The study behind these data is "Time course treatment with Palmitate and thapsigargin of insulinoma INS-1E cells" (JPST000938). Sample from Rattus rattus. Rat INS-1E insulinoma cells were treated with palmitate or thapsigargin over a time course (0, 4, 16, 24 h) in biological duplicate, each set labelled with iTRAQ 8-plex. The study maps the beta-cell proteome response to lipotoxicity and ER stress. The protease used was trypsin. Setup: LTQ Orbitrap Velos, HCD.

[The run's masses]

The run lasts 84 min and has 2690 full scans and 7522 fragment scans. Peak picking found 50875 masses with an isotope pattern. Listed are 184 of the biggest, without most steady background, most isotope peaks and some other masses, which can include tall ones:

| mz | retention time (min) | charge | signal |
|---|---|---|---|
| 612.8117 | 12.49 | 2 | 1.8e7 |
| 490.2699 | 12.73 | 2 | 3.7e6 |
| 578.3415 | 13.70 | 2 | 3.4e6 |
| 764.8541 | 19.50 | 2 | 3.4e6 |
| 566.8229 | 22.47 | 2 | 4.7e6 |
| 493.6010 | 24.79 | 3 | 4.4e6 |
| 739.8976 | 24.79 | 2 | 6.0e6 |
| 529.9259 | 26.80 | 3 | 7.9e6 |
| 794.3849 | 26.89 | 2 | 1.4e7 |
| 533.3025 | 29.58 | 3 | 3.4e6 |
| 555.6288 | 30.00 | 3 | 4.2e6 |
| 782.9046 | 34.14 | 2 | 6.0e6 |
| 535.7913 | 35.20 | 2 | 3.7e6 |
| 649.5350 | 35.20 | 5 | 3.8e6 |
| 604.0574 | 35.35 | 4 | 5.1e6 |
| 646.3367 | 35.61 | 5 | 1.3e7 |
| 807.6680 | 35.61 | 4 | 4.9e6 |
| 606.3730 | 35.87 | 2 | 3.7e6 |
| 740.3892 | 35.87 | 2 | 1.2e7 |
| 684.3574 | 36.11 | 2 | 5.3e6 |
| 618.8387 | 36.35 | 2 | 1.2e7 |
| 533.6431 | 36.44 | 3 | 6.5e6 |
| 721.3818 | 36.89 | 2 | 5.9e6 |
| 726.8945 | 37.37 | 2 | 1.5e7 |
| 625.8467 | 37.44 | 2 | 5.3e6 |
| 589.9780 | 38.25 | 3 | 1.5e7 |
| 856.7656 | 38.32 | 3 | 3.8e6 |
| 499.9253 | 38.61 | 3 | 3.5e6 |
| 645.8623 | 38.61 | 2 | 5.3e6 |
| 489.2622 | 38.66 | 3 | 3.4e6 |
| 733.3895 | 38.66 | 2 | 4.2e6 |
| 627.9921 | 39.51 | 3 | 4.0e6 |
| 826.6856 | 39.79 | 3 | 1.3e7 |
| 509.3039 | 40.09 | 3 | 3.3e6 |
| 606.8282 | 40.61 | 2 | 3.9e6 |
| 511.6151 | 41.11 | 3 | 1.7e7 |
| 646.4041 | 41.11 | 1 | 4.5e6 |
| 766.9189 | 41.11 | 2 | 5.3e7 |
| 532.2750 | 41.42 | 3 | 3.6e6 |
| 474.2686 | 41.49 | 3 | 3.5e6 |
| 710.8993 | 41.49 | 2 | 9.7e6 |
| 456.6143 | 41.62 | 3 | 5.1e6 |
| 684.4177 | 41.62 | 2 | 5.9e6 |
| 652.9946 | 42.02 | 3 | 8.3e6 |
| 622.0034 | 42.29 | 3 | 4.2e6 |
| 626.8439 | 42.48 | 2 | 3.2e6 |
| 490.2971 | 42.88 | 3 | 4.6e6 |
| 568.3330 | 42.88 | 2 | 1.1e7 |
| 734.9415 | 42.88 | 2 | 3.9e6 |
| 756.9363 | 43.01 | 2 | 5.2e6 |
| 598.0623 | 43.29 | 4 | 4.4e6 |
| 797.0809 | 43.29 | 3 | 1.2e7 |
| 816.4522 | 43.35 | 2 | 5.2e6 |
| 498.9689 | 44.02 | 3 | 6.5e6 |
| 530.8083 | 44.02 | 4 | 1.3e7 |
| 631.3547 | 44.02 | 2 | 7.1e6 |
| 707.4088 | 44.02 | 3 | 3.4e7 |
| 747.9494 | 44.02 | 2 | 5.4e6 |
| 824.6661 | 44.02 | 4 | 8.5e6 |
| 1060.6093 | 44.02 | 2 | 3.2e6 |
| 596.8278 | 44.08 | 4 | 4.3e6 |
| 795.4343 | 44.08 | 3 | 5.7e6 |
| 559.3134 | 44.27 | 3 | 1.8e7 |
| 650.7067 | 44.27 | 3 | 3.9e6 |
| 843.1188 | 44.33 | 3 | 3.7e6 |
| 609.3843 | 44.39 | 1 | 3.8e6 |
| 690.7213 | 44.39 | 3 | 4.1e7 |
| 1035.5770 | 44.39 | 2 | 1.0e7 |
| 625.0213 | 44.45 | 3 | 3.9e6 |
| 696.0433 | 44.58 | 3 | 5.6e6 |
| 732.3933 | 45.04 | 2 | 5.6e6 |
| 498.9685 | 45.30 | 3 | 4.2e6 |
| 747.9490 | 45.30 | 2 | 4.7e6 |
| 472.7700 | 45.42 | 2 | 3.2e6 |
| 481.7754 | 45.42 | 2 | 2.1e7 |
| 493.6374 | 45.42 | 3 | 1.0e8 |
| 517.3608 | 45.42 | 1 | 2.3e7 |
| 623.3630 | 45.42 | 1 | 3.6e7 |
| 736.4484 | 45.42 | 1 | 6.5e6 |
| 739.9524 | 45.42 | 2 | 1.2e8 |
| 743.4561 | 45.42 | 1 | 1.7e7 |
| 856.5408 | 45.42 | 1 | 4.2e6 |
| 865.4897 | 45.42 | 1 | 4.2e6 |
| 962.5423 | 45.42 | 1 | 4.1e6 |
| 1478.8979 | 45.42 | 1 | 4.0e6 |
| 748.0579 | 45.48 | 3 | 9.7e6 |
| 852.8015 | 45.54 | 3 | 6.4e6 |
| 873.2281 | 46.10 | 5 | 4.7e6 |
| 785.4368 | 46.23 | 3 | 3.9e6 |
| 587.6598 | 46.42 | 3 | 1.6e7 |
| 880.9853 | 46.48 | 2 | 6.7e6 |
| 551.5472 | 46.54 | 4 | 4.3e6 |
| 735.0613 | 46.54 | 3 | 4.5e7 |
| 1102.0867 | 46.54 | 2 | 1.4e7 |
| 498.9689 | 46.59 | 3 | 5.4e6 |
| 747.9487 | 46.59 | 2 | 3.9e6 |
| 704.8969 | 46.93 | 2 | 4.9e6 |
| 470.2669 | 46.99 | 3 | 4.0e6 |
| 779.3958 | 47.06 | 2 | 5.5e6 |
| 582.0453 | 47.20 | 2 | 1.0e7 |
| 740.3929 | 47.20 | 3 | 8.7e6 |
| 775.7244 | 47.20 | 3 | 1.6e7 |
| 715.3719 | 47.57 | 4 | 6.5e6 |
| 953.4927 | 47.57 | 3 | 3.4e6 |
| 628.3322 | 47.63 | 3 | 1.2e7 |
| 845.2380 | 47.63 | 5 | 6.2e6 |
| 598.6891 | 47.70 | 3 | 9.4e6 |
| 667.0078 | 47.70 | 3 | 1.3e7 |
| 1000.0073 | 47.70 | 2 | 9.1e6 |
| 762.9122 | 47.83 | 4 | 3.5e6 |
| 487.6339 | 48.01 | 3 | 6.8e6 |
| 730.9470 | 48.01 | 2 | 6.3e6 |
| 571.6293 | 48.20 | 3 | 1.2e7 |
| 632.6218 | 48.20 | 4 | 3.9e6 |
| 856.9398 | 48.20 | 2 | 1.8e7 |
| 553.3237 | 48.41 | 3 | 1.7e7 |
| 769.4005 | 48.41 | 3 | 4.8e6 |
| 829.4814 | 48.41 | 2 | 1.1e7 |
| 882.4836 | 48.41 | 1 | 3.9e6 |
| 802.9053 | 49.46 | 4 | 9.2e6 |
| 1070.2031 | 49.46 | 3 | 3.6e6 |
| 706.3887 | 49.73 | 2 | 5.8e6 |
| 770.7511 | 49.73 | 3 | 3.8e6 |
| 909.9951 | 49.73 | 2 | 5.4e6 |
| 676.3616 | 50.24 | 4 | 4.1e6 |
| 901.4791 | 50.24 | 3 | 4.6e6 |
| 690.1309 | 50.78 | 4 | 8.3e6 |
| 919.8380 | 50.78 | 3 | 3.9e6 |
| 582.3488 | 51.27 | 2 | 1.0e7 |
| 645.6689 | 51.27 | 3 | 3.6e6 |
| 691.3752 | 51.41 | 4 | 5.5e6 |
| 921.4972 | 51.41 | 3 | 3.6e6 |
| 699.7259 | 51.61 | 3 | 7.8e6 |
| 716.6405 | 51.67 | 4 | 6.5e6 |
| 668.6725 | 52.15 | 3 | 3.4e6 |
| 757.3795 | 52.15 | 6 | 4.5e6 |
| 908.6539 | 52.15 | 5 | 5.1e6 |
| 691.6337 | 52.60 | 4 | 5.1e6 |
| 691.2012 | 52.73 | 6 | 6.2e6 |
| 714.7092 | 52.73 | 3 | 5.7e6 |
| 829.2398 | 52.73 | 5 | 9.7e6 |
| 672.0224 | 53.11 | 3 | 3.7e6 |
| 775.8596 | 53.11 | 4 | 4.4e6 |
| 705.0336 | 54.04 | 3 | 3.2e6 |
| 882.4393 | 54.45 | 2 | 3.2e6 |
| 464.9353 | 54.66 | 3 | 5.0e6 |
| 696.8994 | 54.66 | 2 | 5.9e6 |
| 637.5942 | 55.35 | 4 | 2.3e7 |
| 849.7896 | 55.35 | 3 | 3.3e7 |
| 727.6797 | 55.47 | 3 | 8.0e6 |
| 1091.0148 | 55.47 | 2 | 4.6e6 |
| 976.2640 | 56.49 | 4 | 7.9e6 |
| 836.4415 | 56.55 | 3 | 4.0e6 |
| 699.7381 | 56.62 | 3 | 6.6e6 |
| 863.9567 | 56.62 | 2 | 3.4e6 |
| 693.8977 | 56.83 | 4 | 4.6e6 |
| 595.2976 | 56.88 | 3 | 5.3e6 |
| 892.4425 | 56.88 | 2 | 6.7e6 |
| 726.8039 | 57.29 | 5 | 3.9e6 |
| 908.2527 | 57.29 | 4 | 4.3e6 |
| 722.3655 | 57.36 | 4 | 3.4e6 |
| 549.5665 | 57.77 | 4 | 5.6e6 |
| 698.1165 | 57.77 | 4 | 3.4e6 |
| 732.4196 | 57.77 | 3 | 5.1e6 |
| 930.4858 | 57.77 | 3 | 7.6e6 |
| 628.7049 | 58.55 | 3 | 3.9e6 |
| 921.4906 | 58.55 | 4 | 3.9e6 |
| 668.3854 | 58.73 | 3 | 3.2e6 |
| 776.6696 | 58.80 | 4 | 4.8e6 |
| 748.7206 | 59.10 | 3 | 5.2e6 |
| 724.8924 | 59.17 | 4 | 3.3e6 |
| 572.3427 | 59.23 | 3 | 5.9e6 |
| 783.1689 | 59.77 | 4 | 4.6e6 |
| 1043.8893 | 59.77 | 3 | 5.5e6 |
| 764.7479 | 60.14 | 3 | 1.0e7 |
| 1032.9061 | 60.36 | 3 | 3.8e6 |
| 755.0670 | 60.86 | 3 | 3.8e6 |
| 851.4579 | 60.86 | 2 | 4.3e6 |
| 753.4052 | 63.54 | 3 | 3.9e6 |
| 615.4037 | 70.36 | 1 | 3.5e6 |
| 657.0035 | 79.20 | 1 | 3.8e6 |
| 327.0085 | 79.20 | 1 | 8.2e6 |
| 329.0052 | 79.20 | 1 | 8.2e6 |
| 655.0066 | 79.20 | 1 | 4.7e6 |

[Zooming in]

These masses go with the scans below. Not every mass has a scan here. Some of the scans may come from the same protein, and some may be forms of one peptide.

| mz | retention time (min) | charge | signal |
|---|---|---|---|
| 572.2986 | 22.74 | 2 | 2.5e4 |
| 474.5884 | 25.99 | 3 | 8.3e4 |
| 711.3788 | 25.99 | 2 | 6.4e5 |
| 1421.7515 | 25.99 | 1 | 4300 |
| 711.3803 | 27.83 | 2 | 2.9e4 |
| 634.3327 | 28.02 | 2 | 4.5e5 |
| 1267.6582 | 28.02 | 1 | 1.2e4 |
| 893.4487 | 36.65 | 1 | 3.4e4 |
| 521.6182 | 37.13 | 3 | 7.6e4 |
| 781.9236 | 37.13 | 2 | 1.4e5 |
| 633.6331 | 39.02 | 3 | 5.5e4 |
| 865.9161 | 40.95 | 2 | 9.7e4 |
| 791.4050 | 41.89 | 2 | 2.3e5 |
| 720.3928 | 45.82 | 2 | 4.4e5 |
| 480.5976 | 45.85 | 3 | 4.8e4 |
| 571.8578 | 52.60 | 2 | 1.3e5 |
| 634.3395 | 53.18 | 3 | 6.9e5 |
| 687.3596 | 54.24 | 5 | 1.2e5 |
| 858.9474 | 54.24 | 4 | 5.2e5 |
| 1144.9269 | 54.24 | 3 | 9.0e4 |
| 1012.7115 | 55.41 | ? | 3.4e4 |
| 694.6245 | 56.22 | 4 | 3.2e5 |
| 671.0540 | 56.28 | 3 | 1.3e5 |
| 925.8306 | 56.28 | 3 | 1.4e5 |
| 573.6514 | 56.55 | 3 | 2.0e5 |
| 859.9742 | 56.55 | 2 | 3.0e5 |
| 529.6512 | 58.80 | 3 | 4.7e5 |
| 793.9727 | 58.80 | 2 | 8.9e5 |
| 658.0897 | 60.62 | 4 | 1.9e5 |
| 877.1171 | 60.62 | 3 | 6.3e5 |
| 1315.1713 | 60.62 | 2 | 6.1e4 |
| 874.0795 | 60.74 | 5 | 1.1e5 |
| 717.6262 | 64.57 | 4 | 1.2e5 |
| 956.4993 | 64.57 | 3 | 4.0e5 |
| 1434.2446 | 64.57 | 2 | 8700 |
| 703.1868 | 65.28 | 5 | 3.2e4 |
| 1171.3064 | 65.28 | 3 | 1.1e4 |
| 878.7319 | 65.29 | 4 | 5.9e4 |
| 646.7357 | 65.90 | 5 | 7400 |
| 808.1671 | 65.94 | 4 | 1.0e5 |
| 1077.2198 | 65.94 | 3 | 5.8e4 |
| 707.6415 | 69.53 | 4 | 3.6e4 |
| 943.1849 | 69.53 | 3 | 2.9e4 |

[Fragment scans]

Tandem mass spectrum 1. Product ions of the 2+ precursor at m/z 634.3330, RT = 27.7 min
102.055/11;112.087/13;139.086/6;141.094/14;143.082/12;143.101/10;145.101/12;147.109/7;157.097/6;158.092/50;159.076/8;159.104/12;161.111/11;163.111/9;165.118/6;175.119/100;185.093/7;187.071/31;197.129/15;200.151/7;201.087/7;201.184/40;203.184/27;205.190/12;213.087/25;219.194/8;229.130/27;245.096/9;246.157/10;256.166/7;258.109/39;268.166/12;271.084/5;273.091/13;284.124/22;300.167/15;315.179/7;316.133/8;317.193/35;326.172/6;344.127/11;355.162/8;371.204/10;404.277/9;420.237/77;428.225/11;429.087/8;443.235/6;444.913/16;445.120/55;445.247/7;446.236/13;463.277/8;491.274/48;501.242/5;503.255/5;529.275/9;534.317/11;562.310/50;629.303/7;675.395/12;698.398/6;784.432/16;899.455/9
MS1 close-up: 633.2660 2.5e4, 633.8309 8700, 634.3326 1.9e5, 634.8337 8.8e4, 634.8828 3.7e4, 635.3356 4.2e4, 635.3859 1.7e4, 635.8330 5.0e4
Top hit: (itraq8)-DAALM(ox)EAAR (99%)
Protein: Mitochondrial disaggregase (Clpb, Q9WTT2, Rattus norvegicus)
Explained peaks:
- y1, 175.119
- y2, 246.157
- y3, 317.193
- y4, 446.236
- b1, 420.237
- b2, 491.274
- b3, 562.310
- b4, 675.395
- y1-NH3, 158.092
- y2-NH3, 229.130
- y3-NH3, 300.167
- y4-H2O, 428.225
- y5-CH4SO, 529.275
- y8-CH4SO, 784.432
- a2, 463.277
- a3, 534.317
- int(AA), 143.082
- int(EA), 201.087
- int(AAL), 256.166
- imm. E, 102.055
- imm. R-NH3, 112.087

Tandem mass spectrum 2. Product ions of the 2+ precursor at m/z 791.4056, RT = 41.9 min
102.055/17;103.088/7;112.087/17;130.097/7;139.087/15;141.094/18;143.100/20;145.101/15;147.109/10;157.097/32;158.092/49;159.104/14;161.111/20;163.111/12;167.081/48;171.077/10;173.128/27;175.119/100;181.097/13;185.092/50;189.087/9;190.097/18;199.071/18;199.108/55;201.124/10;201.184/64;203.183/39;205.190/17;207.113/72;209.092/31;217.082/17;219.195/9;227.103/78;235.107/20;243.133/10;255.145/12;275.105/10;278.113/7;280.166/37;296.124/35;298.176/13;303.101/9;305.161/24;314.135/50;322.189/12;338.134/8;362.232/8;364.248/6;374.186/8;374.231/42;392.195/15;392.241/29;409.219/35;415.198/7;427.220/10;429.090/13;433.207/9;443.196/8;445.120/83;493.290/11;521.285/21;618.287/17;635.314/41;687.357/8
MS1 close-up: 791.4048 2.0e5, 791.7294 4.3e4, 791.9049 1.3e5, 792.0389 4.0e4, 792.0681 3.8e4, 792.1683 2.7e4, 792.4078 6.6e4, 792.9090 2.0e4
Top hit: (itraq8)-SEPSLEPESFR (99%)
Protein: Palmitoyltransferase ZDHHC5 (Zdhhc5, Q2THW7, Rattus norvegicus)
Explained peaks:
- y1, 175.119
- y2, 322.189
- y3, 409.219
- y5, 635.314
- b1, 392.241
- b2, 521.285
- y1-NH3, 158.092
- y2-NH3, 305.161
- y3-NH3, 392.195
- y5-NH3, 618.287
- b4-H2O, 687.357
- a1, 364.248
- a2, 493.290
- int(PSL-H2O), 280.166
- int(EPS-H2O), 296.124
- int(PSL), 298.176
- int(EPS), 314.135
- int(EPSL), 427.220
- imm. E, 102.055
- imm. R-NH3, 112.087

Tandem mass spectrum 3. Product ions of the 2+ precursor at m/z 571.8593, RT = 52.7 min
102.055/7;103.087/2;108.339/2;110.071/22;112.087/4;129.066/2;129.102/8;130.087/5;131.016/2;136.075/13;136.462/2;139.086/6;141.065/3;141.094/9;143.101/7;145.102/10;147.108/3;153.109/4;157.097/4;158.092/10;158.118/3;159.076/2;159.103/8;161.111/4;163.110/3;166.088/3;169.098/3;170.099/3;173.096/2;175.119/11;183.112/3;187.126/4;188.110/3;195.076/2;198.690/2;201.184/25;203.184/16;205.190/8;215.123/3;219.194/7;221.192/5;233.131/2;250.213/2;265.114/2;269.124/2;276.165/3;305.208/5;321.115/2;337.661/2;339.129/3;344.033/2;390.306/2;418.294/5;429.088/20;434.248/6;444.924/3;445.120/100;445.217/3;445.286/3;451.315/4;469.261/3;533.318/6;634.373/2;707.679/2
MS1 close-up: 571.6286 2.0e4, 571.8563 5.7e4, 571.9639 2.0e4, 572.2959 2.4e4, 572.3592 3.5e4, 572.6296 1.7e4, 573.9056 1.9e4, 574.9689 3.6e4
Top hit: no peptide assigned

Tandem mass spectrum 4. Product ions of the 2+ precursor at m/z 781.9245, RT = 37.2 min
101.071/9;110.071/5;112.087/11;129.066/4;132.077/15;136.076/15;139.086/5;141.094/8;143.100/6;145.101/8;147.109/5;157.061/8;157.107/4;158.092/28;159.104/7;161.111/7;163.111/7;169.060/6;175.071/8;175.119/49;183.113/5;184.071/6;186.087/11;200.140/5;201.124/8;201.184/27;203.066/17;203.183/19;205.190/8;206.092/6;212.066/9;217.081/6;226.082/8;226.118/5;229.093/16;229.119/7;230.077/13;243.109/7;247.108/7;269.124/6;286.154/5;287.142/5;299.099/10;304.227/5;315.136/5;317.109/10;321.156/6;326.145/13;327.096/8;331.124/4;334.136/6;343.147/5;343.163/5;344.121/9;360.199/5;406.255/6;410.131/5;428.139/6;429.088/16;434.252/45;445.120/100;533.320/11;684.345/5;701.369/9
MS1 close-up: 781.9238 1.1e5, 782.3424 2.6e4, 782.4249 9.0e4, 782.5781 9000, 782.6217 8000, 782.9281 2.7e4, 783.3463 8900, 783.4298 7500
Top hit: (itraq8)-EVLTDNNLGQR (99%)
Protein: Homeobox protein cut-like 1 (Cux1, P53565, Rattus norvegicus)
Explained peaks:
- y1, 175.119
- y3, 360.199
- y6, 701.369
- b1, 434.252
- b2, 533.320
- y1-H2O, 157.107
- y1-NH3, 158.092
- y2-NH3, 286.154
- y6-NH3, 684.345
- int(TDN), 331.124
- int(DNN), 344.121
- imm. Q, 101.071
- imm. R-NH3, 112.087

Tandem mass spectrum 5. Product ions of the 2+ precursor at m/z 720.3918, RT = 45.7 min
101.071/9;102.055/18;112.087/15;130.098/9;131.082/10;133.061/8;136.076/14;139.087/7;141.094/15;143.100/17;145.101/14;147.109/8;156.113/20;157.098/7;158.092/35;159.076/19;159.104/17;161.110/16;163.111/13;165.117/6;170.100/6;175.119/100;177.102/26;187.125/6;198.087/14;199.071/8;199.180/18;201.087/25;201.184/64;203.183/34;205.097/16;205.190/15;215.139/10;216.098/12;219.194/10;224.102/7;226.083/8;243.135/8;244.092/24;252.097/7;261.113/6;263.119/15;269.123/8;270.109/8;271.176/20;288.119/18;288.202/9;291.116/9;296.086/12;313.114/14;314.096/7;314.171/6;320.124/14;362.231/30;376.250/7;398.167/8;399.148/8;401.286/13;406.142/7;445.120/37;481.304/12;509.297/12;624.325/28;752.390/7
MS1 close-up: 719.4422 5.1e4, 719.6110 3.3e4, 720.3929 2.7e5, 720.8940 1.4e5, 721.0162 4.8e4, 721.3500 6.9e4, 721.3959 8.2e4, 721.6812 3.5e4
Top hit: (itraq8)-GFDQSAELLR (99%)
Protein: Zinc finger protein 319 (Zfp319, D4AEC6, Rattus norvegicus)
Explained peaks:
- y1, 175.119
- y2, 288.202
- y3, 401.286
- b1, 362.231
- b2, 509.297
- b3, 624.325
- b4, 752.390
- y1-NH3, 158.092
- y2-NH3, 271.176
- a2, 481.304
- int(SAE-H2O), 270.109
- int(SAE), 288.119
- int(AEL), 314.171
- imm. Q, 101.071
- imm. E, 102.055
- imm. R-NH3, 112.087

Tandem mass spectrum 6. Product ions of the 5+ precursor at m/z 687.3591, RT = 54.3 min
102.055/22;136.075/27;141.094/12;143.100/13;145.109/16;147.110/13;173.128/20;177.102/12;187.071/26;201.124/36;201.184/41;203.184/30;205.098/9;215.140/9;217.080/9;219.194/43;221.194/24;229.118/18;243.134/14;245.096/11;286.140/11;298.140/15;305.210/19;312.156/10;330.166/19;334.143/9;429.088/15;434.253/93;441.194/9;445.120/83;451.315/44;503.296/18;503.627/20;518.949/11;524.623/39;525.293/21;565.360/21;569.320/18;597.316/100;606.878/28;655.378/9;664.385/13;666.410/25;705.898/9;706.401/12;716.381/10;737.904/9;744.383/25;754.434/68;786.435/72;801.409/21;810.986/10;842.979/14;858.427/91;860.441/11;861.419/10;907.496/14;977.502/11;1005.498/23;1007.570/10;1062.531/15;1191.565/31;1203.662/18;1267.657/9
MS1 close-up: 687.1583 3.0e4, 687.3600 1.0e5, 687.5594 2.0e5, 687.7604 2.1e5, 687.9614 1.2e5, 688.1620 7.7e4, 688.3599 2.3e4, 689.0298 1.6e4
Top hit: (itraq8)-EYFGGFGEVESIELPM(ox)DNK(itraq8)TNK(itraq8) (99%)
Protein: Heterogeneous nuclear ribonucleoprotein D0 (Hnrnpd, Q9JJ54, Rattus norvegicus)
Explained peaks:
- y1, 451.315
- y2, 565.360
- y3, 666.410
- y5^2, 606.878
- y6^2, 664.385
- y7^2, 737.904
- y8^2, 786.435
- y8^3, 524.623
- y9^2, 842.979
- y10^2, 907.496
- y12^2, 1007.570
- b1, 434.253
- b2, 597.316
- b3, 744.383
- b4, 801.409
- b5, 858.427
- b6, 1005.498
- b7, 1062.531
- b8, 1191.565
- y6-H2O^2, 655.378
- y8-CH4SO^2, 754.434
- y9-CH4SO^2, 810.986
- a2, 569.320
- a3, 716.381
- a6, 977.502
- int(SI-CO), 173.128
- int(FG-CO), 177.102
- int(GE), 187.071
- int(SI), 201.124
- int(FG), 205.098
- int(IE-CO), 215.140
- int(ES), 217.080
- int(EV), 229.118
- int(IE), 243.134
- int(PM(ox)), 245.096
- int(GEV), 286.140
- int(ESI-H2O), 312.156
- int(ESI), 330.166
- int(FGE), 334.143
- imm. E, 102.055
- imm. Y, 136.075
- tag ion, 305.210

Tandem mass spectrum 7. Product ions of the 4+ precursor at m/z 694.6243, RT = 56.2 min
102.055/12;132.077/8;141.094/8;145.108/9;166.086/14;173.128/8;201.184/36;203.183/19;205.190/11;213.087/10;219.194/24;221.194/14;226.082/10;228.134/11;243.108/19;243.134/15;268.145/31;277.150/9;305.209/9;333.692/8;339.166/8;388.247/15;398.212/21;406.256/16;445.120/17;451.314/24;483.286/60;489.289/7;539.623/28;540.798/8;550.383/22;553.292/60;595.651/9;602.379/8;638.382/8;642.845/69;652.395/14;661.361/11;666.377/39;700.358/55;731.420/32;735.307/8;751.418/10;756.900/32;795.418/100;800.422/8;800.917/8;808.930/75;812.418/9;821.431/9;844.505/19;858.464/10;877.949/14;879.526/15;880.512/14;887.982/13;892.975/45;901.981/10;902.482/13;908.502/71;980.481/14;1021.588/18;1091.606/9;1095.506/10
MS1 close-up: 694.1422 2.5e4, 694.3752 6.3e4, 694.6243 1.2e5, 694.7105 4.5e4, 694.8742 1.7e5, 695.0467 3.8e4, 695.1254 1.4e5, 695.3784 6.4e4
Top hit: (itraq8)-TM(ox)LELLNQLDGFDSRGDVK(itraq8) (99%)
Protein: 26S proteasome regulatory subunit 4 (Psmc1, P62193, Rattus norvegicus)
Explained peaks:
- y1, 451.314
- y2, 550.383
- y6^2, 483.286
- y7^2, 540.798
- y9^2, 642.845
- y10^2, 700.358
- y11^2, 756.900
- y13^2, 877.949
- b1, 406.256
- b2, 553.292
- b3, 666.377
- b4, 795.418
- b5, 908.502
- b6, 1021.588
- y12-NH3^2, 812.418
- b2-CH4SO, 489.289
- b3-CH4SO, 602.379
- b4-CH4SO, 731.420
- b5-CH4SO, 844.505
- a3, 638.382
- a5, 880.512
- int(LN), 228.134
- int(NQ), 243.108
- int(LE), 243.134
- imm. E, 102.055
- tag ion, 305.209

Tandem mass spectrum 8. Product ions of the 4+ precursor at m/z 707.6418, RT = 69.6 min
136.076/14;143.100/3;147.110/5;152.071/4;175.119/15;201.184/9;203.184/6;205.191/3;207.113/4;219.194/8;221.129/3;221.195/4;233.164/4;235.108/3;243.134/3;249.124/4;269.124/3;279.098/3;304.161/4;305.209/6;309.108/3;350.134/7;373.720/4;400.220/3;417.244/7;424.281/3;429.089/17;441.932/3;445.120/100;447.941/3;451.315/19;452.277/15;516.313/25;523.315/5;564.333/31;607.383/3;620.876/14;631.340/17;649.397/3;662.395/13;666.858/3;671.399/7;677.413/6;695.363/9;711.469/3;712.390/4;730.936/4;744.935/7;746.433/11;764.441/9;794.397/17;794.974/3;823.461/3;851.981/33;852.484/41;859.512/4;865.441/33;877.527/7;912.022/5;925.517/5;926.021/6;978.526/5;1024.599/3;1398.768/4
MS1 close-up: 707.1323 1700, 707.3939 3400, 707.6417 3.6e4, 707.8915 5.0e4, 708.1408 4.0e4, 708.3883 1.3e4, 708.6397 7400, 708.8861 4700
Top hit: (itraq8)-FAGDK(itraq8)ITFVDFIAYDVLER (99%)
Protein: Glutathione S-transferase Mu 7 (Gstm7, P08009, Rattus norvegicus)
Explained peaks:
- y1, 175.119
- y2, 304.161
- y3, 417.244
- y4, 516.313
- y5, 631.340
- y6, 794.397
- y7, 865.441
- y8, 978.526
- b1, 452.277
- b2, 523.315
- b4, 695.363
- b5^2, 564.333
- b6^2, 620.876
- b7^2, 671.399
- b8^2, 744.935
- b10^2, 851.981
- b11^2, 925.517
- y3-NH3, 400.220
- b7-H2O^2, 662.395
- a1, 424.281
- int(AY-CO), 207.113
- int(TF-CO), 221.129
- int(AY), 235.108
- int(LE), 243.134
- int(TF), 249.124
- int(YD), 279.098
- int(AYD), 350.134
- imm. Y, 136.076
- tag ion, 305.209
- b10^2 M+1, 852.484
- b11^2 M+1, 926.021

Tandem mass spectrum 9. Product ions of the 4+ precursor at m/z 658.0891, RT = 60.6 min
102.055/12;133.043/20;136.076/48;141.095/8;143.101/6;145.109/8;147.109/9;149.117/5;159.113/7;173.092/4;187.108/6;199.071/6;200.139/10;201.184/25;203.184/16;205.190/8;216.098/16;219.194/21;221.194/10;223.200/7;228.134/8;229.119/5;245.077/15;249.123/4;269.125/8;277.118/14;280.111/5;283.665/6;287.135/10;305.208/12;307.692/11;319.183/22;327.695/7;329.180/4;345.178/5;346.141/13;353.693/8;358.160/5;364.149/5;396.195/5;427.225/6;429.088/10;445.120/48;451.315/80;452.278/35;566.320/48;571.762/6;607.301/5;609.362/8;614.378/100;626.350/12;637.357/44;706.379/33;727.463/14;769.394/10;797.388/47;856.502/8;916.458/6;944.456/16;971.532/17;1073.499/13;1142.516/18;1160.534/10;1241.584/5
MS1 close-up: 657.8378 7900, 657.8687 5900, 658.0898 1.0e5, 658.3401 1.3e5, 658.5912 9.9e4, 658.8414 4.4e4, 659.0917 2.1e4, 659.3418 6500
Top hit: (itraq8)-FNAC(cam)FESVATNIDEIYK(itraq8) (99%)
Protein: Structural maintenance of chromosomes protein 1A (Smc1a, Q9Z1M9, Rattus norvegicus)
Explained peaks:
- y1, 451.315
- y2, 614.378
- y2^2, 307.692
- y3, 727.463
- y4, 856.502
- y5, 971.532
- b1, 452.278
- b2, 566.320
- b3, 637.357
- b4, 797.388
- b5, 944.456
- b6, 1073.499
- b7, 1160.534
- b7-H2O, 1142.516
- b8-H2O, 1241.584
- a3, 609.362
- a4, 769.394
- a5, 916.458
- int(SV-CO), 159.113
- int(AT), 173.092
- int(SV), 187.108
- int(NI-CO), 200.139
- int(TN), 216.098
- int(NI), 228.134
- int(ID), 229.119
- int(DE), 245.077
- int(FE-CO), 249.123
- int(ATN-H2O), 269.125
- int(FE), 277.118
- int(ATN), 287.135
- int(TNI), 329.180
- int(FES-H2O), 346.141
- int(IDE), 358.160
- int(FES), 364.149
- imm. E, 102.055
- imm. C(cam), 133.043
- imm. Y, 136.076
- tag ion, 305.208

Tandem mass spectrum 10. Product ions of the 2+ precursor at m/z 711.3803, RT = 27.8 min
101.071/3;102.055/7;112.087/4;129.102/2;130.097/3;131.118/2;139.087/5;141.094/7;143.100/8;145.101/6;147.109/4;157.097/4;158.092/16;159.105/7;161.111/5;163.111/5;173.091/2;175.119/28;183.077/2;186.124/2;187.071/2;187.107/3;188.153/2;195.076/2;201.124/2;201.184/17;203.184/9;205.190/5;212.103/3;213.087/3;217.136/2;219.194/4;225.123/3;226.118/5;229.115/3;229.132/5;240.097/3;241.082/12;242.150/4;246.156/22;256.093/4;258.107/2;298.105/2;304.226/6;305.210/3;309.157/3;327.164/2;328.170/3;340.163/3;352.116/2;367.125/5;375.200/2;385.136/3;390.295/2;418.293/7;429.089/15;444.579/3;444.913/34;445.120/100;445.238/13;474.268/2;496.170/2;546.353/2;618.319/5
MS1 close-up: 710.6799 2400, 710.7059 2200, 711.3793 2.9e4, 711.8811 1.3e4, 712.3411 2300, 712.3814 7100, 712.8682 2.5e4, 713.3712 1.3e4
Top hit: (itraq8)-LQEEGSVEAR (99%)
Protein: Uncharacterized protein RGD1310931_predicted (Ccdc124, A6K9Y9, Rattus norvegicus)
Explained peaks:
- y1, 175.119
- y2, 246.156
- y3, 375.200
- y4, 474.268
- y6, 618.319
- b1, 418.293
- b2, 546.353
- y1-NH3, 158.092
- y2-NH3, 229.132
- a1, 390.295
- imm. Q, 101.071
- imm. E, 102.055
- imm. R-NH3, 112.087
- tag ion, 305.210

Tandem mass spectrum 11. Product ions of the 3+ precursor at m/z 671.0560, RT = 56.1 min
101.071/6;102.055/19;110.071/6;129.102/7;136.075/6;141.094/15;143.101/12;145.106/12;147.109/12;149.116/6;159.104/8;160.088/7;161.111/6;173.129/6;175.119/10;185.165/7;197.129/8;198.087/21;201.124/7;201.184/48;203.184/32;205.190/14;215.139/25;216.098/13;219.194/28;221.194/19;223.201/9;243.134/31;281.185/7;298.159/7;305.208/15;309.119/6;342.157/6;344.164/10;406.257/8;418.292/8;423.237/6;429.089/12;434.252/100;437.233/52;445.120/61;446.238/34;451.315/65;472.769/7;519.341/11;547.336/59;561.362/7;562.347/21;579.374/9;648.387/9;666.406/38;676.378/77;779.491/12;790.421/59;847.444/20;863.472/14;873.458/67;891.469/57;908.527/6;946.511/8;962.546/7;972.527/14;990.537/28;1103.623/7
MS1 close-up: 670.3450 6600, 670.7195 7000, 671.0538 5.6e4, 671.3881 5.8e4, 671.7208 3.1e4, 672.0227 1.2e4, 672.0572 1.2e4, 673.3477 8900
Top hit: (itraq8)-ELENTVLELSQK(itraq8) (99%)
Protein: Golgin subfamily A member 4 (Golga4, Q5U4E6, Rattus norvegicus)
Explained peaks:
- y1, 451.315
- y2, 579.374
- y3, 666.406
- y4, 779.491
- y5, 908.527
- b1, 434.252
- b2, 547.336
- b3, 676.378
- b4, 790.421
- b5, 891.469
- b6, 990.537
- b7, 1103.623
- y2-H2O, 561.362
- y2-NH3, 562.347
- b5-H2O, 873.458
- b6-H2O, 972.527
- a1, 406.257
- a2, 519.341
- a3, 648.387
- a5, 863.472
- a6, 962.546
- int(TV-CO), 173.129
- int(NT-H2O), 198.087
- int(TV), 201.124
- int(LE-CO), 215.139
- int(NT), 216.098
- int(LE), 243.134
- imm. Q, 101.071
- imm. E, 102.055
- tag ion, 305.208

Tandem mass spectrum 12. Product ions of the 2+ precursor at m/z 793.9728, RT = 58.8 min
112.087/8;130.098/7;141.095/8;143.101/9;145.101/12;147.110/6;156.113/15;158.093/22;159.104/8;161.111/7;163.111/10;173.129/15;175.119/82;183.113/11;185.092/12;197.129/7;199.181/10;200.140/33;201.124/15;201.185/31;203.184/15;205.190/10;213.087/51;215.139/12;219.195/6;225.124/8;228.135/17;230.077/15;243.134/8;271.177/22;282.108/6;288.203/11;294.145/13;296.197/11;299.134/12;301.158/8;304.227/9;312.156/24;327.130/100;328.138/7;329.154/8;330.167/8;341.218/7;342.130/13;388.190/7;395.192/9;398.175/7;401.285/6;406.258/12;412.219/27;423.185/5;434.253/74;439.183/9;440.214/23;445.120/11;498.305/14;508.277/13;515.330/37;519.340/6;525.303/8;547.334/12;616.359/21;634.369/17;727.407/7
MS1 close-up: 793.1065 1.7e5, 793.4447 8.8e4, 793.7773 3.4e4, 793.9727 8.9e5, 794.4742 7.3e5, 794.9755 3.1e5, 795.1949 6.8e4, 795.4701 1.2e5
Top hit: (itraq8)-EISLLPDNLLR (99%)
Protein: [Pyruvate dehydrogenase (acetyl-transferring)] kinase isozyme 1, mitochondrial (Pdk1, Q63065, Rattus norvegicus)
Explained peaks:
- y1, 175.119
- y2, 288.203
- y3, 401.285
- y4, 515.330
- y6, 727.407
- b1, 434.253
- b2, 547.334
- b3, 634.369
- y1-NH3, 158.093
- y2-NH3, 271.177
- y4-NH3, 498.305
- b3-H2O, 616.359
- a1, 406.258
- a2, 519.340
- int(PDN), 327.130
- int(NLL), 341.218
- int(LPDN), 440.214
- imm. R-NH3, 112.087
- int(PDN) M+1, 328.138

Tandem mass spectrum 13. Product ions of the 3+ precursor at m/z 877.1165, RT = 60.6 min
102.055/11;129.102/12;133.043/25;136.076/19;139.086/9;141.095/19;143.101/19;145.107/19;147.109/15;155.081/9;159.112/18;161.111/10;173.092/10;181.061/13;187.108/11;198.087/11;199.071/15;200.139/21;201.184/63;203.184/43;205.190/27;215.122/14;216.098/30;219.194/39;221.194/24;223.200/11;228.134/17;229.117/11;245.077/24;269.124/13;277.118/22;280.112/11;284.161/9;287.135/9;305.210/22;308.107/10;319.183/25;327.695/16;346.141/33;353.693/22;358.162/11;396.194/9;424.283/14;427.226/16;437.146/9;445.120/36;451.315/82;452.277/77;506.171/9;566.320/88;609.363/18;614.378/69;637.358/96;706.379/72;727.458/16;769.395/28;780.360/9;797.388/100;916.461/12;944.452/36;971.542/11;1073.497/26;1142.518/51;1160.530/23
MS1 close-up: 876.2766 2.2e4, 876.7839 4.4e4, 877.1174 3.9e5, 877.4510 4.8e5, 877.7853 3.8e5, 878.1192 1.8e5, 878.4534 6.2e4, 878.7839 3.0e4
The same neutral mass as scan 9, at another charge and at about the same time. Recurring here: scan 9's b3, b4, b5, b6, b7, y1, y2 and y3.
Top hit: (itraq8)-FNAC(cam)FESVATNIDEIYK(itraq8) (99%)
Protein: Structural maintenance of chromosomes protein 1A (Smc1a, Q9Z1M9, Rattus norvegicus)
Explained peaks:
- y1, 451.315
- y2, 614.378
- y3, 727.458
- b1, 452.277
- b2, 566.320
- b3, 637.358
- b4, 797.388
- b5, 944.452
- b6, 1073.497
- b7, 1160.530
- b4-NH3, 780.360
- b7-H2O, 1142.518
- a1, 424.283
- a3, 609.363
- a4, 769.395
- a5, 916.461
- int(AT-H2O), 155.081
- int(SV-CO), 159.112
- int(AT), 173.092
- int(SV), 187.108
- int(TN-H2O), 198.087
- int(NI-CO), 200.139
- int(TN), 216.098
- int(NI), 228.134
- int(ID), 229.117
- int(DE), 245.077
- int(ATN-H2O), 269.124
- int(FE), 277.118
- int(C(cam)F-CO), 280.112
- int(ATN), 287.135
- int(C(cam)F), 308.107
- int(IDE), 358.162
- int(C(cam)FE), 437.146
- imm. E, 102.055
- imm. C(cam), 133.043
- imm. Y, 136.076
- tag ion, 305.210

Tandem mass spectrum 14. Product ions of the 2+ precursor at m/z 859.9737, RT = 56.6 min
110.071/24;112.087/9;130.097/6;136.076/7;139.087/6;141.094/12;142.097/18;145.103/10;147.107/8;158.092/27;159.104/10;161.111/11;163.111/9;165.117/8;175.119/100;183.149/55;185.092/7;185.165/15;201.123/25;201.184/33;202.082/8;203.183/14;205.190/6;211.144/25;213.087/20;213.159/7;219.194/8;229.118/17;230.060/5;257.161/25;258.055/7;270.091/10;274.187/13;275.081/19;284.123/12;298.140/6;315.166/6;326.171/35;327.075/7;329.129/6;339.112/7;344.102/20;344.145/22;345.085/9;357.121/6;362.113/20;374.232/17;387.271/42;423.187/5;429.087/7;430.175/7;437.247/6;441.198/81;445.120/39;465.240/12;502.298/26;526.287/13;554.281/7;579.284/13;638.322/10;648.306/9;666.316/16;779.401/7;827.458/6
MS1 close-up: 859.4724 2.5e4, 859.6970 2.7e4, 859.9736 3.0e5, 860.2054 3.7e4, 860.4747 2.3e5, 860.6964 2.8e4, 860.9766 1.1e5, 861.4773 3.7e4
Top hit: (itraq8)-C(cam)NSLLPLDDIVR (99%)
Protein: Inositol 1,4,5-trisphosphate-gated calcium channel ITPR1 (Itpr1, P29994, Rattus norvegicus) (or a close relative)
Explained peaks:
- y1, 175.119
- y2, 274.187
- y3, 387.271
- y4, 502.298
- y7, 827.458
- b1, 465.240
- b2, 579.284
- b3, 666.316
- b4, 779.401
- y1-NH3, 158.092
- y2-NH3, 257.161
- b3-H2O, 648.306
- a1, 437.247
- a3, 638.322
- int(NSL), 315.166
- int(PLD), 326.171
- int(LDD), 344.145
- int(PLDD), 441.198
- int(PLDDI), 554.281
- imm. R-NH3, 112.087

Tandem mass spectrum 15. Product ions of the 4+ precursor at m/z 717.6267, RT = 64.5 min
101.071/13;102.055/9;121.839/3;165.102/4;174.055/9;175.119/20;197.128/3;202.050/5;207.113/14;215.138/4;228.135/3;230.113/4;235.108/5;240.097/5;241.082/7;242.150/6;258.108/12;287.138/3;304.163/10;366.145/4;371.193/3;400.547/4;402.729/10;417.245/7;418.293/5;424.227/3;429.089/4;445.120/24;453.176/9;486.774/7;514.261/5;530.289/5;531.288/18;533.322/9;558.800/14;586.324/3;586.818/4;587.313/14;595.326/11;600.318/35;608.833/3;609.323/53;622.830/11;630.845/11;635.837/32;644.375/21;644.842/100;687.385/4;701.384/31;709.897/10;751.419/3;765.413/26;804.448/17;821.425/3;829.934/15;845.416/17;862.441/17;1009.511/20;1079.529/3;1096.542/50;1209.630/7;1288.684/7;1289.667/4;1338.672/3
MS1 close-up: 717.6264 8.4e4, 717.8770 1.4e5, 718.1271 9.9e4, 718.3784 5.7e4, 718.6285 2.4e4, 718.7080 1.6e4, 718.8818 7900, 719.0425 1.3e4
Top hit: (itraq8)-LDRDPASGTALQEISFW(diox)LNLER (90%)
Protein: Cytoplasmic dynein 1 heavy chain 1 (Dync1h1, P38650, Rattus norvegicus)
Explained peaks:
- y1, 175.119
- y2, 304.163
- y3, 417.245
- y4, 531.288
- y5, 644.375
- y6, 862.441
- y7, 1009.511
- y8, 1096.542
- y9, 1209.630
- y10, 1338.672
- b1, 418.293
- b2, 533.322
- b4, 804.448
- b4^2, 402.729
- b6^2, 486.774
- b7^2, 530.289
- b8^2, 558.800
- b9^2, 609.323
- b10, 1288.684
- b10^2, 644.842
- b11^2, 701.384
- b12^2, 765.413
- b13^2, 829.934
- y2-NH3, 287.138
- y4-NH3, 514.261
- y6-NH3, 845.416
- b9-H2O^2, 600.318
- b10-H2O^2, 635.837
- b13-NH3^2, 821.425
- int(SF-CO), 207.113
- int(LN), 228.135
- int(GTA), 230.113
- int(SF), 235.108
- int(QE-H2O), 240.097
- int(LQ), 242.150
- int(QE), 258.108
- int(FW(diox)), 366.145
- int(LQE), 371.193
- int(SFW(diox)), 453.176
- imm. Q, 101.071
- imm. E, 102.055
- b10 M+1, 1289.667

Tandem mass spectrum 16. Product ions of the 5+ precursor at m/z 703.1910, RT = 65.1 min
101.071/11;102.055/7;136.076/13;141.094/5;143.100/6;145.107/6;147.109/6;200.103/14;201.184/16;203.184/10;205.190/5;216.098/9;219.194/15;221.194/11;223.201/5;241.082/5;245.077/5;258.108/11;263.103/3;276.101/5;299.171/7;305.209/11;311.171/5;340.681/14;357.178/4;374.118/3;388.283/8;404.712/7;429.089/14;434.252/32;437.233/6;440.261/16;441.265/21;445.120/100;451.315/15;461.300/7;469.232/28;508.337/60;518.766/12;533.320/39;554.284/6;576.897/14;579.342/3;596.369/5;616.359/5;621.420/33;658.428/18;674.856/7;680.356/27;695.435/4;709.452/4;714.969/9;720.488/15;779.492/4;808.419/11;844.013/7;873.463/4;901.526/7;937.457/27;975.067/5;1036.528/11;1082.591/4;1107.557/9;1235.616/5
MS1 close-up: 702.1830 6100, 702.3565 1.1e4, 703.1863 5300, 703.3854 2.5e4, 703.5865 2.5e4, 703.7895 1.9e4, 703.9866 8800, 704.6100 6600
Top hit: (itraq8)-EVM(ox)QEVAQLSQFDEELYK(itraq8)VIGK(itraq8) (90%)
Protein: Serine--tRNA ligase, cytoplasmic (Sars1, Q6P799, Rattus norvegicus)
Explained peaks:
- y1, 451.315
- y2, 508.337
- y3, 621.420
- y4, 720.488
- y5^2, 576.897
- y6^2, 658.428
- y7^2, 714.969
- y8^2, 779.492
- y9^2, 844.013
- y10^2, 901.526
- y11^2, 975.067
- b1, 434.252
- b2, 533.320
- b3, 680.356
- b4, 808.419
- b5, 937.457
- b6, 1036.528
- b7, 1107.557
- b8, 1235.616
- b3-CH4SO, 616.359
- b5-CH4SO, 873.463
- int(AQ), 200.103
- int(SQ), 216.098
- int(DE), 245.077
- int(QE), 258.108
- int(FD), 263.103
- int(M(ox)Q), 276.101
- int(VAQ), 299.171
- int(QEV), 357.178
- int(DEE), 374.118
- int(YK(itraq8)), 596.369
- int(YK(itraq8)V), 695.435
- int(LYK(itraq8)), 709.452
- imm. Q, 101.071
- imm. E, 102.055
- imm. Y, 136.076
- tag ion, 305.209

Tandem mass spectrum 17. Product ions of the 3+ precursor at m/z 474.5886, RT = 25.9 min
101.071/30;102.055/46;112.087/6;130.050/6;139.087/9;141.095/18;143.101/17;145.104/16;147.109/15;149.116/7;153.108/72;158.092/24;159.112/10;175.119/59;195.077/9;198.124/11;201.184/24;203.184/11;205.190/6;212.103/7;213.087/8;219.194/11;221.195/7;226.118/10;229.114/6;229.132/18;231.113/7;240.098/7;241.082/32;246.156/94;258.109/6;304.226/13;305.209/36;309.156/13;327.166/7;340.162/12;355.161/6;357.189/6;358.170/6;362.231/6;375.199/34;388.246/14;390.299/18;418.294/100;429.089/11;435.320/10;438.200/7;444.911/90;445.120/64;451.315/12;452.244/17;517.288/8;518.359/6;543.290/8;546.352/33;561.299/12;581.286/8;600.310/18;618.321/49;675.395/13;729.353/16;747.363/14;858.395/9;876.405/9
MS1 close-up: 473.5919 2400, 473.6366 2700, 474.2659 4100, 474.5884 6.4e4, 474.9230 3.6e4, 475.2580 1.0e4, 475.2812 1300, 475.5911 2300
The same neutral mass as scan 10, in a different charge state, but 2 min earlier. Recurring here: that scan's b1, b2, y1, y2, y3 and y6.
Top hit: (itraq8)-LQEEGSVEAR (99%)
Protein: Uncharacterized protein RGD1310931_predicted (Ccdc124, A6K9Y9, Rattus norvegicus)
Explained peaks:
- y1, 175.119
- y2, 246.156
- y3, 375.199
- y5, 561.299
- y6, 618.321
- y7, 747.363
- y8, 876.405
- b1, 418.294
- b2, 546.352
- b3, 675.395
- y1-NH3, 158.092
- y2-NH3, 229.132
- y3-H2O, 357.189
- y3-NH3, 358.170
- y5-H2O, 543.290
- y6-H2O, 600.310
- y7-H2O, 729.353
- y8-H2O, 858.395
- a1, 390.299
- a2, 518.359
- int(VE), 229.114
- int(QE-H2O), 240.098
- int(QE), 258.109
- imm. Q, 101.071
- imm. E, 102.055
- imm. R-NH3, 112.087
- tag ion, 305.209

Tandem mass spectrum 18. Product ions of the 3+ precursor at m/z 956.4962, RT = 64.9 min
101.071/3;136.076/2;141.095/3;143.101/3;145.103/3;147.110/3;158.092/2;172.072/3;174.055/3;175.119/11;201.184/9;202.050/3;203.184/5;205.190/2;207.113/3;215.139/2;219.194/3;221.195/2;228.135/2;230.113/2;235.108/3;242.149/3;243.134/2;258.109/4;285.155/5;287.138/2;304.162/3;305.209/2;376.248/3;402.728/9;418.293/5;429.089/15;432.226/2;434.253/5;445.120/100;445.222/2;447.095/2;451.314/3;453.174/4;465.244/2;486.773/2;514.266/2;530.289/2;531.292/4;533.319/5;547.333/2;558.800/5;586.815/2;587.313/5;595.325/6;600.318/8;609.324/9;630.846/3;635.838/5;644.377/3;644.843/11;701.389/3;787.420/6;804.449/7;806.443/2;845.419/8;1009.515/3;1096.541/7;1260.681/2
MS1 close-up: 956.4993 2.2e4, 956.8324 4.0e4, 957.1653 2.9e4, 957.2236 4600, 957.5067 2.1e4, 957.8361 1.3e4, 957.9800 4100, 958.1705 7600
Same neutral mass as scan 15, in a different charge state and at about the same time. Recurring here: scan 15's b10^2, b11^2, y1, y2, y4, y5, y7 and y8.
Top hit: (itraq8)-LDRDPASGTALQEISFW(diox)LNLER (90%)
Protein: Cytoplasmic dynein 1 heavy chain 1 (Dync1h1, P38650, Rattus norvegicus)
Explained peaks:
- y1, 175.119
- y2, 304.162
- y4, 531.292
- y5, 644.377
- y7, 1009.515
- y8, 1096.541
- b1, 418.293
- b2, 533.319
- b4, 804.449
- b4^2, 402.728
- b6^2, 486.773
- b7^2, 530.289
- b8^2, 558.800
- b9^2, 609.324
- b10^2, 644.843
- b11^2, 701.389
- y1-NH3, 158.092
- y2-NH3, 287.138
- y4-NH3, 514.266
- y6-NH3, 845.419
- b4-NH3, 787.420
- b9-H2O^2, 600.318
- b10-H2O^2, 635.838
- int(GTA), 230.113
- int(SFW(diox)), 453.174
- imm. Q, 101.071
- tag ion, 305.209

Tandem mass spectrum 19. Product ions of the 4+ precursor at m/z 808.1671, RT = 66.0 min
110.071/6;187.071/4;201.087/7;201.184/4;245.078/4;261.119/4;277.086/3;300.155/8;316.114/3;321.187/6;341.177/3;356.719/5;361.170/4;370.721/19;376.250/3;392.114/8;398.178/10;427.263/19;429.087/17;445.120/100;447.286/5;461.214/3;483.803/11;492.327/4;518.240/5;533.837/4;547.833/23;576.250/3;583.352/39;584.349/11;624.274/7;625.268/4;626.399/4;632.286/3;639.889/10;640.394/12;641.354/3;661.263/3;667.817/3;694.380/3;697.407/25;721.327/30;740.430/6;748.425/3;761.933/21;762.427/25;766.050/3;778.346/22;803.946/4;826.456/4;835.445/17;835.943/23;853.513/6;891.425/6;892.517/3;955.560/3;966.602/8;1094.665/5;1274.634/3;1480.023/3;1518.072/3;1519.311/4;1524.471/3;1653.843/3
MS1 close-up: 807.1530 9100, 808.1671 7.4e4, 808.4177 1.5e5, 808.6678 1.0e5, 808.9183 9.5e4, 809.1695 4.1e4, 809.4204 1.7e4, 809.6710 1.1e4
Top hit: (itraq8)-AAHGVLLQALDEM(ox)LADAEAVLGPPEHNQ (99%)
Protein: Immunity-related GTPase Q (Irgq, A0ABK0M2S5, Rattus norvegicus)
Explained peaks:
- y2, 261.119
- y3, 398.178
- y5, 624.274
- y6, 721.327
- y6^2, 361.170
- y7, 778.346
- y8, 891.425
- b1, 376.250
- b2, 447.286
- b3, 584.349
- b4^2, 321.187
- b5, 740.430
- b5^2, 370.721
- b6, 853.513
- b6^2, 427.263
- b7, 966.602
- b7^2, 483.803
- b8, 1094.665
- b8^2, 547.833
- b9^2, 583.352
- b10^2, 639.889
- b11^2, 697.407
- b12^2, 761.933
- b13^2, 835.445
- int(AD), 187.071
- int(AE), 201.087
- int(DE), 245.078
- int(EM(ox)), 277.086
- int(ALD), 300.155
- int(DAE), 316.114
- int(DEM(ox)), 392.114
- int(PPEH), 461.214
- imm. H, 110.071
- y5 M+1, 625.268
- b10^2 M+1, 640.394
- b12^2 M+1, 762.427
- b13^2 M+1, 835.943

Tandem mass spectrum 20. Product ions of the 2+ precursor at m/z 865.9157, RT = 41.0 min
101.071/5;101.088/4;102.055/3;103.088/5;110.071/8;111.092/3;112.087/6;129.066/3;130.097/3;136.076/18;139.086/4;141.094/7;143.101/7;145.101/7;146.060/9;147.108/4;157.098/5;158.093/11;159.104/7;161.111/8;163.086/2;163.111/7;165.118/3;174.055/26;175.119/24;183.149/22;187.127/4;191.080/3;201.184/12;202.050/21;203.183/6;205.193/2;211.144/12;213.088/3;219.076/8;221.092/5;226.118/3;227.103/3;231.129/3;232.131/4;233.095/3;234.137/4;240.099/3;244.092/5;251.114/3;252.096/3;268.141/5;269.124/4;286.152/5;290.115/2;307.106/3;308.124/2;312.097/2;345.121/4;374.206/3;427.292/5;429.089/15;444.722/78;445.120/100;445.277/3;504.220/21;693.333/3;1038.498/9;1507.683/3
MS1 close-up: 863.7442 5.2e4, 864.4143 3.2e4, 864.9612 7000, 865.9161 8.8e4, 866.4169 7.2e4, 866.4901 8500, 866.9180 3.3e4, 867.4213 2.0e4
Top hit: no reliable match

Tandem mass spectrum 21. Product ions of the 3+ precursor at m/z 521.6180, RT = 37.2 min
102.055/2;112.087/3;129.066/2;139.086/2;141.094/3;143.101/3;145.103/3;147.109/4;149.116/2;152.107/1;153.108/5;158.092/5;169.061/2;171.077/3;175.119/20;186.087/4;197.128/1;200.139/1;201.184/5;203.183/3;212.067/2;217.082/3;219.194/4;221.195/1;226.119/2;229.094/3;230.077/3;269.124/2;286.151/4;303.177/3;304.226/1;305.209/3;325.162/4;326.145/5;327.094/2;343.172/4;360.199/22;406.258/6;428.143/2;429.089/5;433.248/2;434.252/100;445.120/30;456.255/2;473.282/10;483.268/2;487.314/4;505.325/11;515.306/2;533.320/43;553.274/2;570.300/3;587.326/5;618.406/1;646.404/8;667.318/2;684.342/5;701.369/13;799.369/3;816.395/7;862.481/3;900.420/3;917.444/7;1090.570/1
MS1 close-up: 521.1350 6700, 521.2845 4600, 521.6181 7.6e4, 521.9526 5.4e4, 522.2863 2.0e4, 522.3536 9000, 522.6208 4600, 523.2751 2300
Same neutral mass as scan 4, in a different charge state and at about the same time. Shared peaks include scan 4's b1, b2, y1, y3 and y6.
Top hit: (itraq8)-EVLTDNNLGQR (99%)
Protein: Homeobox protein cut-like 1 (Cux1, P53565, Rattus norvegicus)
Explained peaks:
- y1, 175.119
- y2, 303.177
- y3, 360.199
- y4, 473.282
- y5, 587.326
- y6, 701.369
- y7, 816.395
- y8, 917.444
- b1, 434.252
- b2, 533.320
- b3, 646.404
- b5, 862.481
- b7, 1090.570
- y1-NH3, 158.092
- y2-NH3, 286.151
- y3-NH3, 343.172
- y4-NH3, 456.255
- y5-NH3, 570.300
- y6-NH3, 684.342
- y7-NH3, 799.369
- y8-NH3, 900.420
- a1, 406.258
- a2, 505.325
- int(GQ), 186.087
- int(TD), 217.082
- int(NN), 229.094
- int(DN), 230.077
- imm. E, 102.055
- imm. R-NH3, 112.087
- tag ion, 305.209

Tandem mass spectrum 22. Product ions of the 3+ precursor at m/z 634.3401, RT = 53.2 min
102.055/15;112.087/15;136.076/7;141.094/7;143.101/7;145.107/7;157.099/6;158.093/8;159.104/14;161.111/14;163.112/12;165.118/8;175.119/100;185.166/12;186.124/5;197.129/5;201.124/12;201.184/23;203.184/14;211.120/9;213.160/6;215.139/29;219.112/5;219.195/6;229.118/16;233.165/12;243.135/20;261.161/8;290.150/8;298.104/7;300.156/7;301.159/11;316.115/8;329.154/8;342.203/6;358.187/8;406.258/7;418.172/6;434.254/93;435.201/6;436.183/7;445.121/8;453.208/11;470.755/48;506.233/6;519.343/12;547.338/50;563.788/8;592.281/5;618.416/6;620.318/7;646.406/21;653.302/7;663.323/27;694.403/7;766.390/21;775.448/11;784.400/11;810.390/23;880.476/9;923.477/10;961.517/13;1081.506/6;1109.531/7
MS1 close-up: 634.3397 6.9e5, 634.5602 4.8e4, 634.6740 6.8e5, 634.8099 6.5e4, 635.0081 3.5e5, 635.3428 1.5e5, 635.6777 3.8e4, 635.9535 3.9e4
Top hit: (itraq8)-ELVEADLFARYDR (99%)
Protein: E3 ubiquitin-protein ligase RNF14 (Rnf14, A6J3G1, Rattus norvegicus)
Explained peaks:
- y1, 175.119
- y2, 290.150
- y3, 453.208
- y7^2, 470.755
- y9^2, 563.788
- b1, 434.254
- b2, 547.338
- b3, 646.406
- b4, 775.448
- b6, 961.517
- y1-NH3, 158.093
- y3-H2O, 435.201
- y3-NH3, 436.183
- y4-NH3, 592.281
- y5-NH3, 663.323
- y6-NH3, 810.390
- y7-NH3, 923.477
- y9-NH3, 1109.531
- a1, 406.258
- a2, 519.343
- a3, 618.416
- int(LV-CO), 185.166
- int(VE-CO), 201.124
- int(LV), 213.160
- int(FA), 219.112
- int(VE), 229.118
- int(LF-CO), 233.165
- int(LF), 261.161
- int(EAD-H2O), 298.104
- int(VEA), 300.156
- int(EAD), 316.115
- int(LVE), 342.203
- int(ARYD), 506.233
- imm. E, 102.055
- imm. R-NH3, 112.087
- imm. Y, 136.076

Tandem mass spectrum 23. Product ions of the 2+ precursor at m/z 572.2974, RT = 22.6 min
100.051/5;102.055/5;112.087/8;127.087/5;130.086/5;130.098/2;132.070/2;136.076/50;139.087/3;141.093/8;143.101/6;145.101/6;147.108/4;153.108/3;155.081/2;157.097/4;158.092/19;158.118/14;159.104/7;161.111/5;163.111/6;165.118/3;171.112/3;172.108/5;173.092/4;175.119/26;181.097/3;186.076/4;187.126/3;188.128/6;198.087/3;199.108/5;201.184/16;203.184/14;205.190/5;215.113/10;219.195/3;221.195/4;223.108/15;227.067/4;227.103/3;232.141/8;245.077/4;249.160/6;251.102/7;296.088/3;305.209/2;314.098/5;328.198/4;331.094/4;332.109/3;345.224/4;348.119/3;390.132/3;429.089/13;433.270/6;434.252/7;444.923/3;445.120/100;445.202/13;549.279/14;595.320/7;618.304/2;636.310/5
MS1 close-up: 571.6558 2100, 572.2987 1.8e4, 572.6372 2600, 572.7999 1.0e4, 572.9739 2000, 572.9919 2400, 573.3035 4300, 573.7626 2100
Top hit: (itraq8)-EDSYLGR (90%)
Protein: Sulfhydryl oxidase 1 (Qsox1, Q6IUU3, Rattus norvegicus)
Explained peaks:
- y1, 175.119
- y2, 232.141
- y3, 345.224
- y5, 595.320
- b1, 434.252
- b2, 549.279
- b3, 636.310
- y1-NH3, 158.092
- y2-NH3, 215.113
- y3-NH3, 328.198
- b3-H2O, 618.304
- imm. E, 102.055
- imm. R-NH3, 112.087
- imm. Y, 136.076
- tag ion, 305.209

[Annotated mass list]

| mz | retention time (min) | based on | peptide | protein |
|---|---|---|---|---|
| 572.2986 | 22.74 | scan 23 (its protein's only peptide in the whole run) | (itraq8)-EDSYLGR | Qsox1 (rests on one peptide) |
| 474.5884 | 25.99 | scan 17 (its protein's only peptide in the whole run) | (itraq8)-LQEEGSVEAR | Ccdc124 (rests on one peptide) |
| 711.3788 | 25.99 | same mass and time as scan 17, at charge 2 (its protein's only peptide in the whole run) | (itraq8)-LQEEGSVEAR | Ccdc124 (rests on one peptide) |
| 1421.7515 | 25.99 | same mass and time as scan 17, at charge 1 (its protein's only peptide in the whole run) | (itraq8)-LQEEGSVEAR | Ccdc124 (rests on one peptide) |
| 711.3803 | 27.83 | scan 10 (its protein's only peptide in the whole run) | (itraq8)-LQEEGSVEAR | Ccdc124 (rests on one peptide) |
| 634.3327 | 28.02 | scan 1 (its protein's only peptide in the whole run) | (itraq8)-DAALM(ox)EAAR | Clpb (rests on one peptide) |
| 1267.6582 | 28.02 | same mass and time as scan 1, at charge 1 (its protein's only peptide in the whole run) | (itraq8)-DAALM(ox)EAAR | Clpb (rests on one peptide) |
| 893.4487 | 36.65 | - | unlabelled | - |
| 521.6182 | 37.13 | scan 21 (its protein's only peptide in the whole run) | (itraq8)-EVLTDNNLGQR | Cux1 (rests on one peptide) |
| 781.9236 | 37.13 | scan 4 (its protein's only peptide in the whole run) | (itraq8)-EVLTDNNLGQR | Cux1 (rests on one peptide) |
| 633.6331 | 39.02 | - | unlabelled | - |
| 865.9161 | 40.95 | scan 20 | unlabelled | - |
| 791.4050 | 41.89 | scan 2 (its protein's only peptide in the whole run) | (itraq8)-SEPSLEPESFR | Zdhhc5 (rests on one peptide) |
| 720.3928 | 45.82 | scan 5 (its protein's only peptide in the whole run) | (itraq8)-GFDQSAELLR | Zfp319 (rests on one peptide) |
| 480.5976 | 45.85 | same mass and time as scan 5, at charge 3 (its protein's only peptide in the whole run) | (itraq8)-GFDQSAELLR | Zfp319 (rests on one peptide) |
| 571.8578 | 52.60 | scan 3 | unlabelled | - |
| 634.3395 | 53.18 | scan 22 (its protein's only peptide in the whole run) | (itraq8)-ELVEADLFARYDR | Rnf14 (rests on one peptide) |
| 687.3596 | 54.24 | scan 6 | (itraq8)-EYFGGFGEVESIELPM(ox)DNK(itraq8)TNK(itraq8) | Hnrnpd |
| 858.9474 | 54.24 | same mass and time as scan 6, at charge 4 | (itraq8)-EYFGGFGEVESIELPM(ox)DNK(itraq8)TNK(itraq8) | Hnrnpd |
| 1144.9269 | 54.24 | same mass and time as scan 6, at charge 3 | (itraq8)-EYFGGFGEVESIELPM(ox)DNK(itraq8)TNK(itraq8) | Hnrnpd |
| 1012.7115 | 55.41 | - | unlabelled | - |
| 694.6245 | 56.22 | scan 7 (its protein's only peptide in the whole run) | (itraq8)-TM(ox)LELLNQLDGFDSRGDVK(itraq8) | Psmc1 (rests on one peptide) |
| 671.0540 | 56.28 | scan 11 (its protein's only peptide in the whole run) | (itraq8)-ELENTVLELSQK(itraq8) | Golga4 (rests on one peptide) |
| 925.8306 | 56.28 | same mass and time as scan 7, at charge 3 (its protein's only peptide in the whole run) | (itraq8)-TM(ox)LELLNQLDGFDSRGDVK(itraq8) | Psmc1 (rests on one peptide) |
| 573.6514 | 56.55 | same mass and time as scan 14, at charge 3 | (itraq8)-C(cam)NSLLPLDDIVR | Itpr1 (or a close relative) |
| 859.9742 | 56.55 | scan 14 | (itraq8)-C(cam)NSLLPLDDIVR | Itpr1 (or a close relative) |
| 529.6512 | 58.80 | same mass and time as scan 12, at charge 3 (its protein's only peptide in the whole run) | (itraq8)-EISLLPDNLLR | Pdk1 (rests on one peptide) |
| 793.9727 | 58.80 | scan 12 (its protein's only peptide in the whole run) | (itraq8)-EISLLPDNLLR | Pdk1 (rests on one peptide) |
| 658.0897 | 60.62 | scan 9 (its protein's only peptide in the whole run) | (itraq8)-FNAC(cam)FESVATNIDEIYK(itraq8) | Smc1a (rests on one peptide) |
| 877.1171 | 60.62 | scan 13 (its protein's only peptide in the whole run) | (itraq8)-FNAC(cam)FESVATNIDEIYK(itraq8) | Smc1a (rests on one peptide) |
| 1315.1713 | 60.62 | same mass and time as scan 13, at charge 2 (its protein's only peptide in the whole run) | (itraq8)-FNAC(cam)FESVATNIDEIYK(itraq8) | Smc1a (rests on one peptide) |
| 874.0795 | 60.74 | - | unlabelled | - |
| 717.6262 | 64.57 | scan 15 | (itraq8)-LDRDPASGTALQEISFW(diox)LNLER | Dync1h1 |
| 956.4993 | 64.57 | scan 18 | (itraq8)-LDRDPASGTALQEISFW(diox)LNLER | Dync1h1 |
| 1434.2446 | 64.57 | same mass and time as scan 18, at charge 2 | (itraq8)-LDRDPASGTALQEISFW(diox)LNLER | Dync1h1 |
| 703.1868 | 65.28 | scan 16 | (itraq8)-EVM(ox)QEVAQLSQFDEELYK(itraq8)VIGK(itraq8) | Sars1 |
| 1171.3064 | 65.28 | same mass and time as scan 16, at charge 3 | (itraq8)-EVM(ox)QEVAQLSQFDEELYK(itraq8)VIGK(itraq8) | Sars1 |
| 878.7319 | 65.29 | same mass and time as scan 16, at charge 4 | (itraq8)-EVM(ox)QEVAQLSQFDEELYK(itraq8)VIGK(itraq8) | Sars1 |
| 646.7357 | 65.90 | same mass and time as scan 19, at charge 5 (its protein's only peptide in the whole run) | (itraq8)-AAHGVLLQALDEM(ox)LADAEAVLGPPEHNQ | Irgq (rests on one peptide) |
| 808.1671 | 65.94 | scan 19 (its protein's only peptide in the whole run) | (itraq8)-AAHGVLLQALDEM(ox)LADAEAVLGPPEHNQ | Irgq (rests on one peptide) |
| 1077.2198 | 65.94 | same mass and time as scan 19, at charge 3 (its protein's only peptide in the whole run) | (itraq8)-AAHGVLLQALDEM(ox)LADAEAVLGPPEHNQ | Irgq (rests on one peptide) |
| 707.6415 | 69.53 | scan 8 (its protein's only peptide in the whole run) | (itraq8)-FAGDK(itraq8)ITFVDFIAYDVLER | Gstm7 (rests on one peptide) |
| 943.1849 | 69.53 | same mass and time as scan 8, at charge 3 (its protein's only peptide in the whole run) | (itraq8)-FAGDK(itraq8)ITFVDFIAYDVLER | Gstm7 (rests on one peptide) |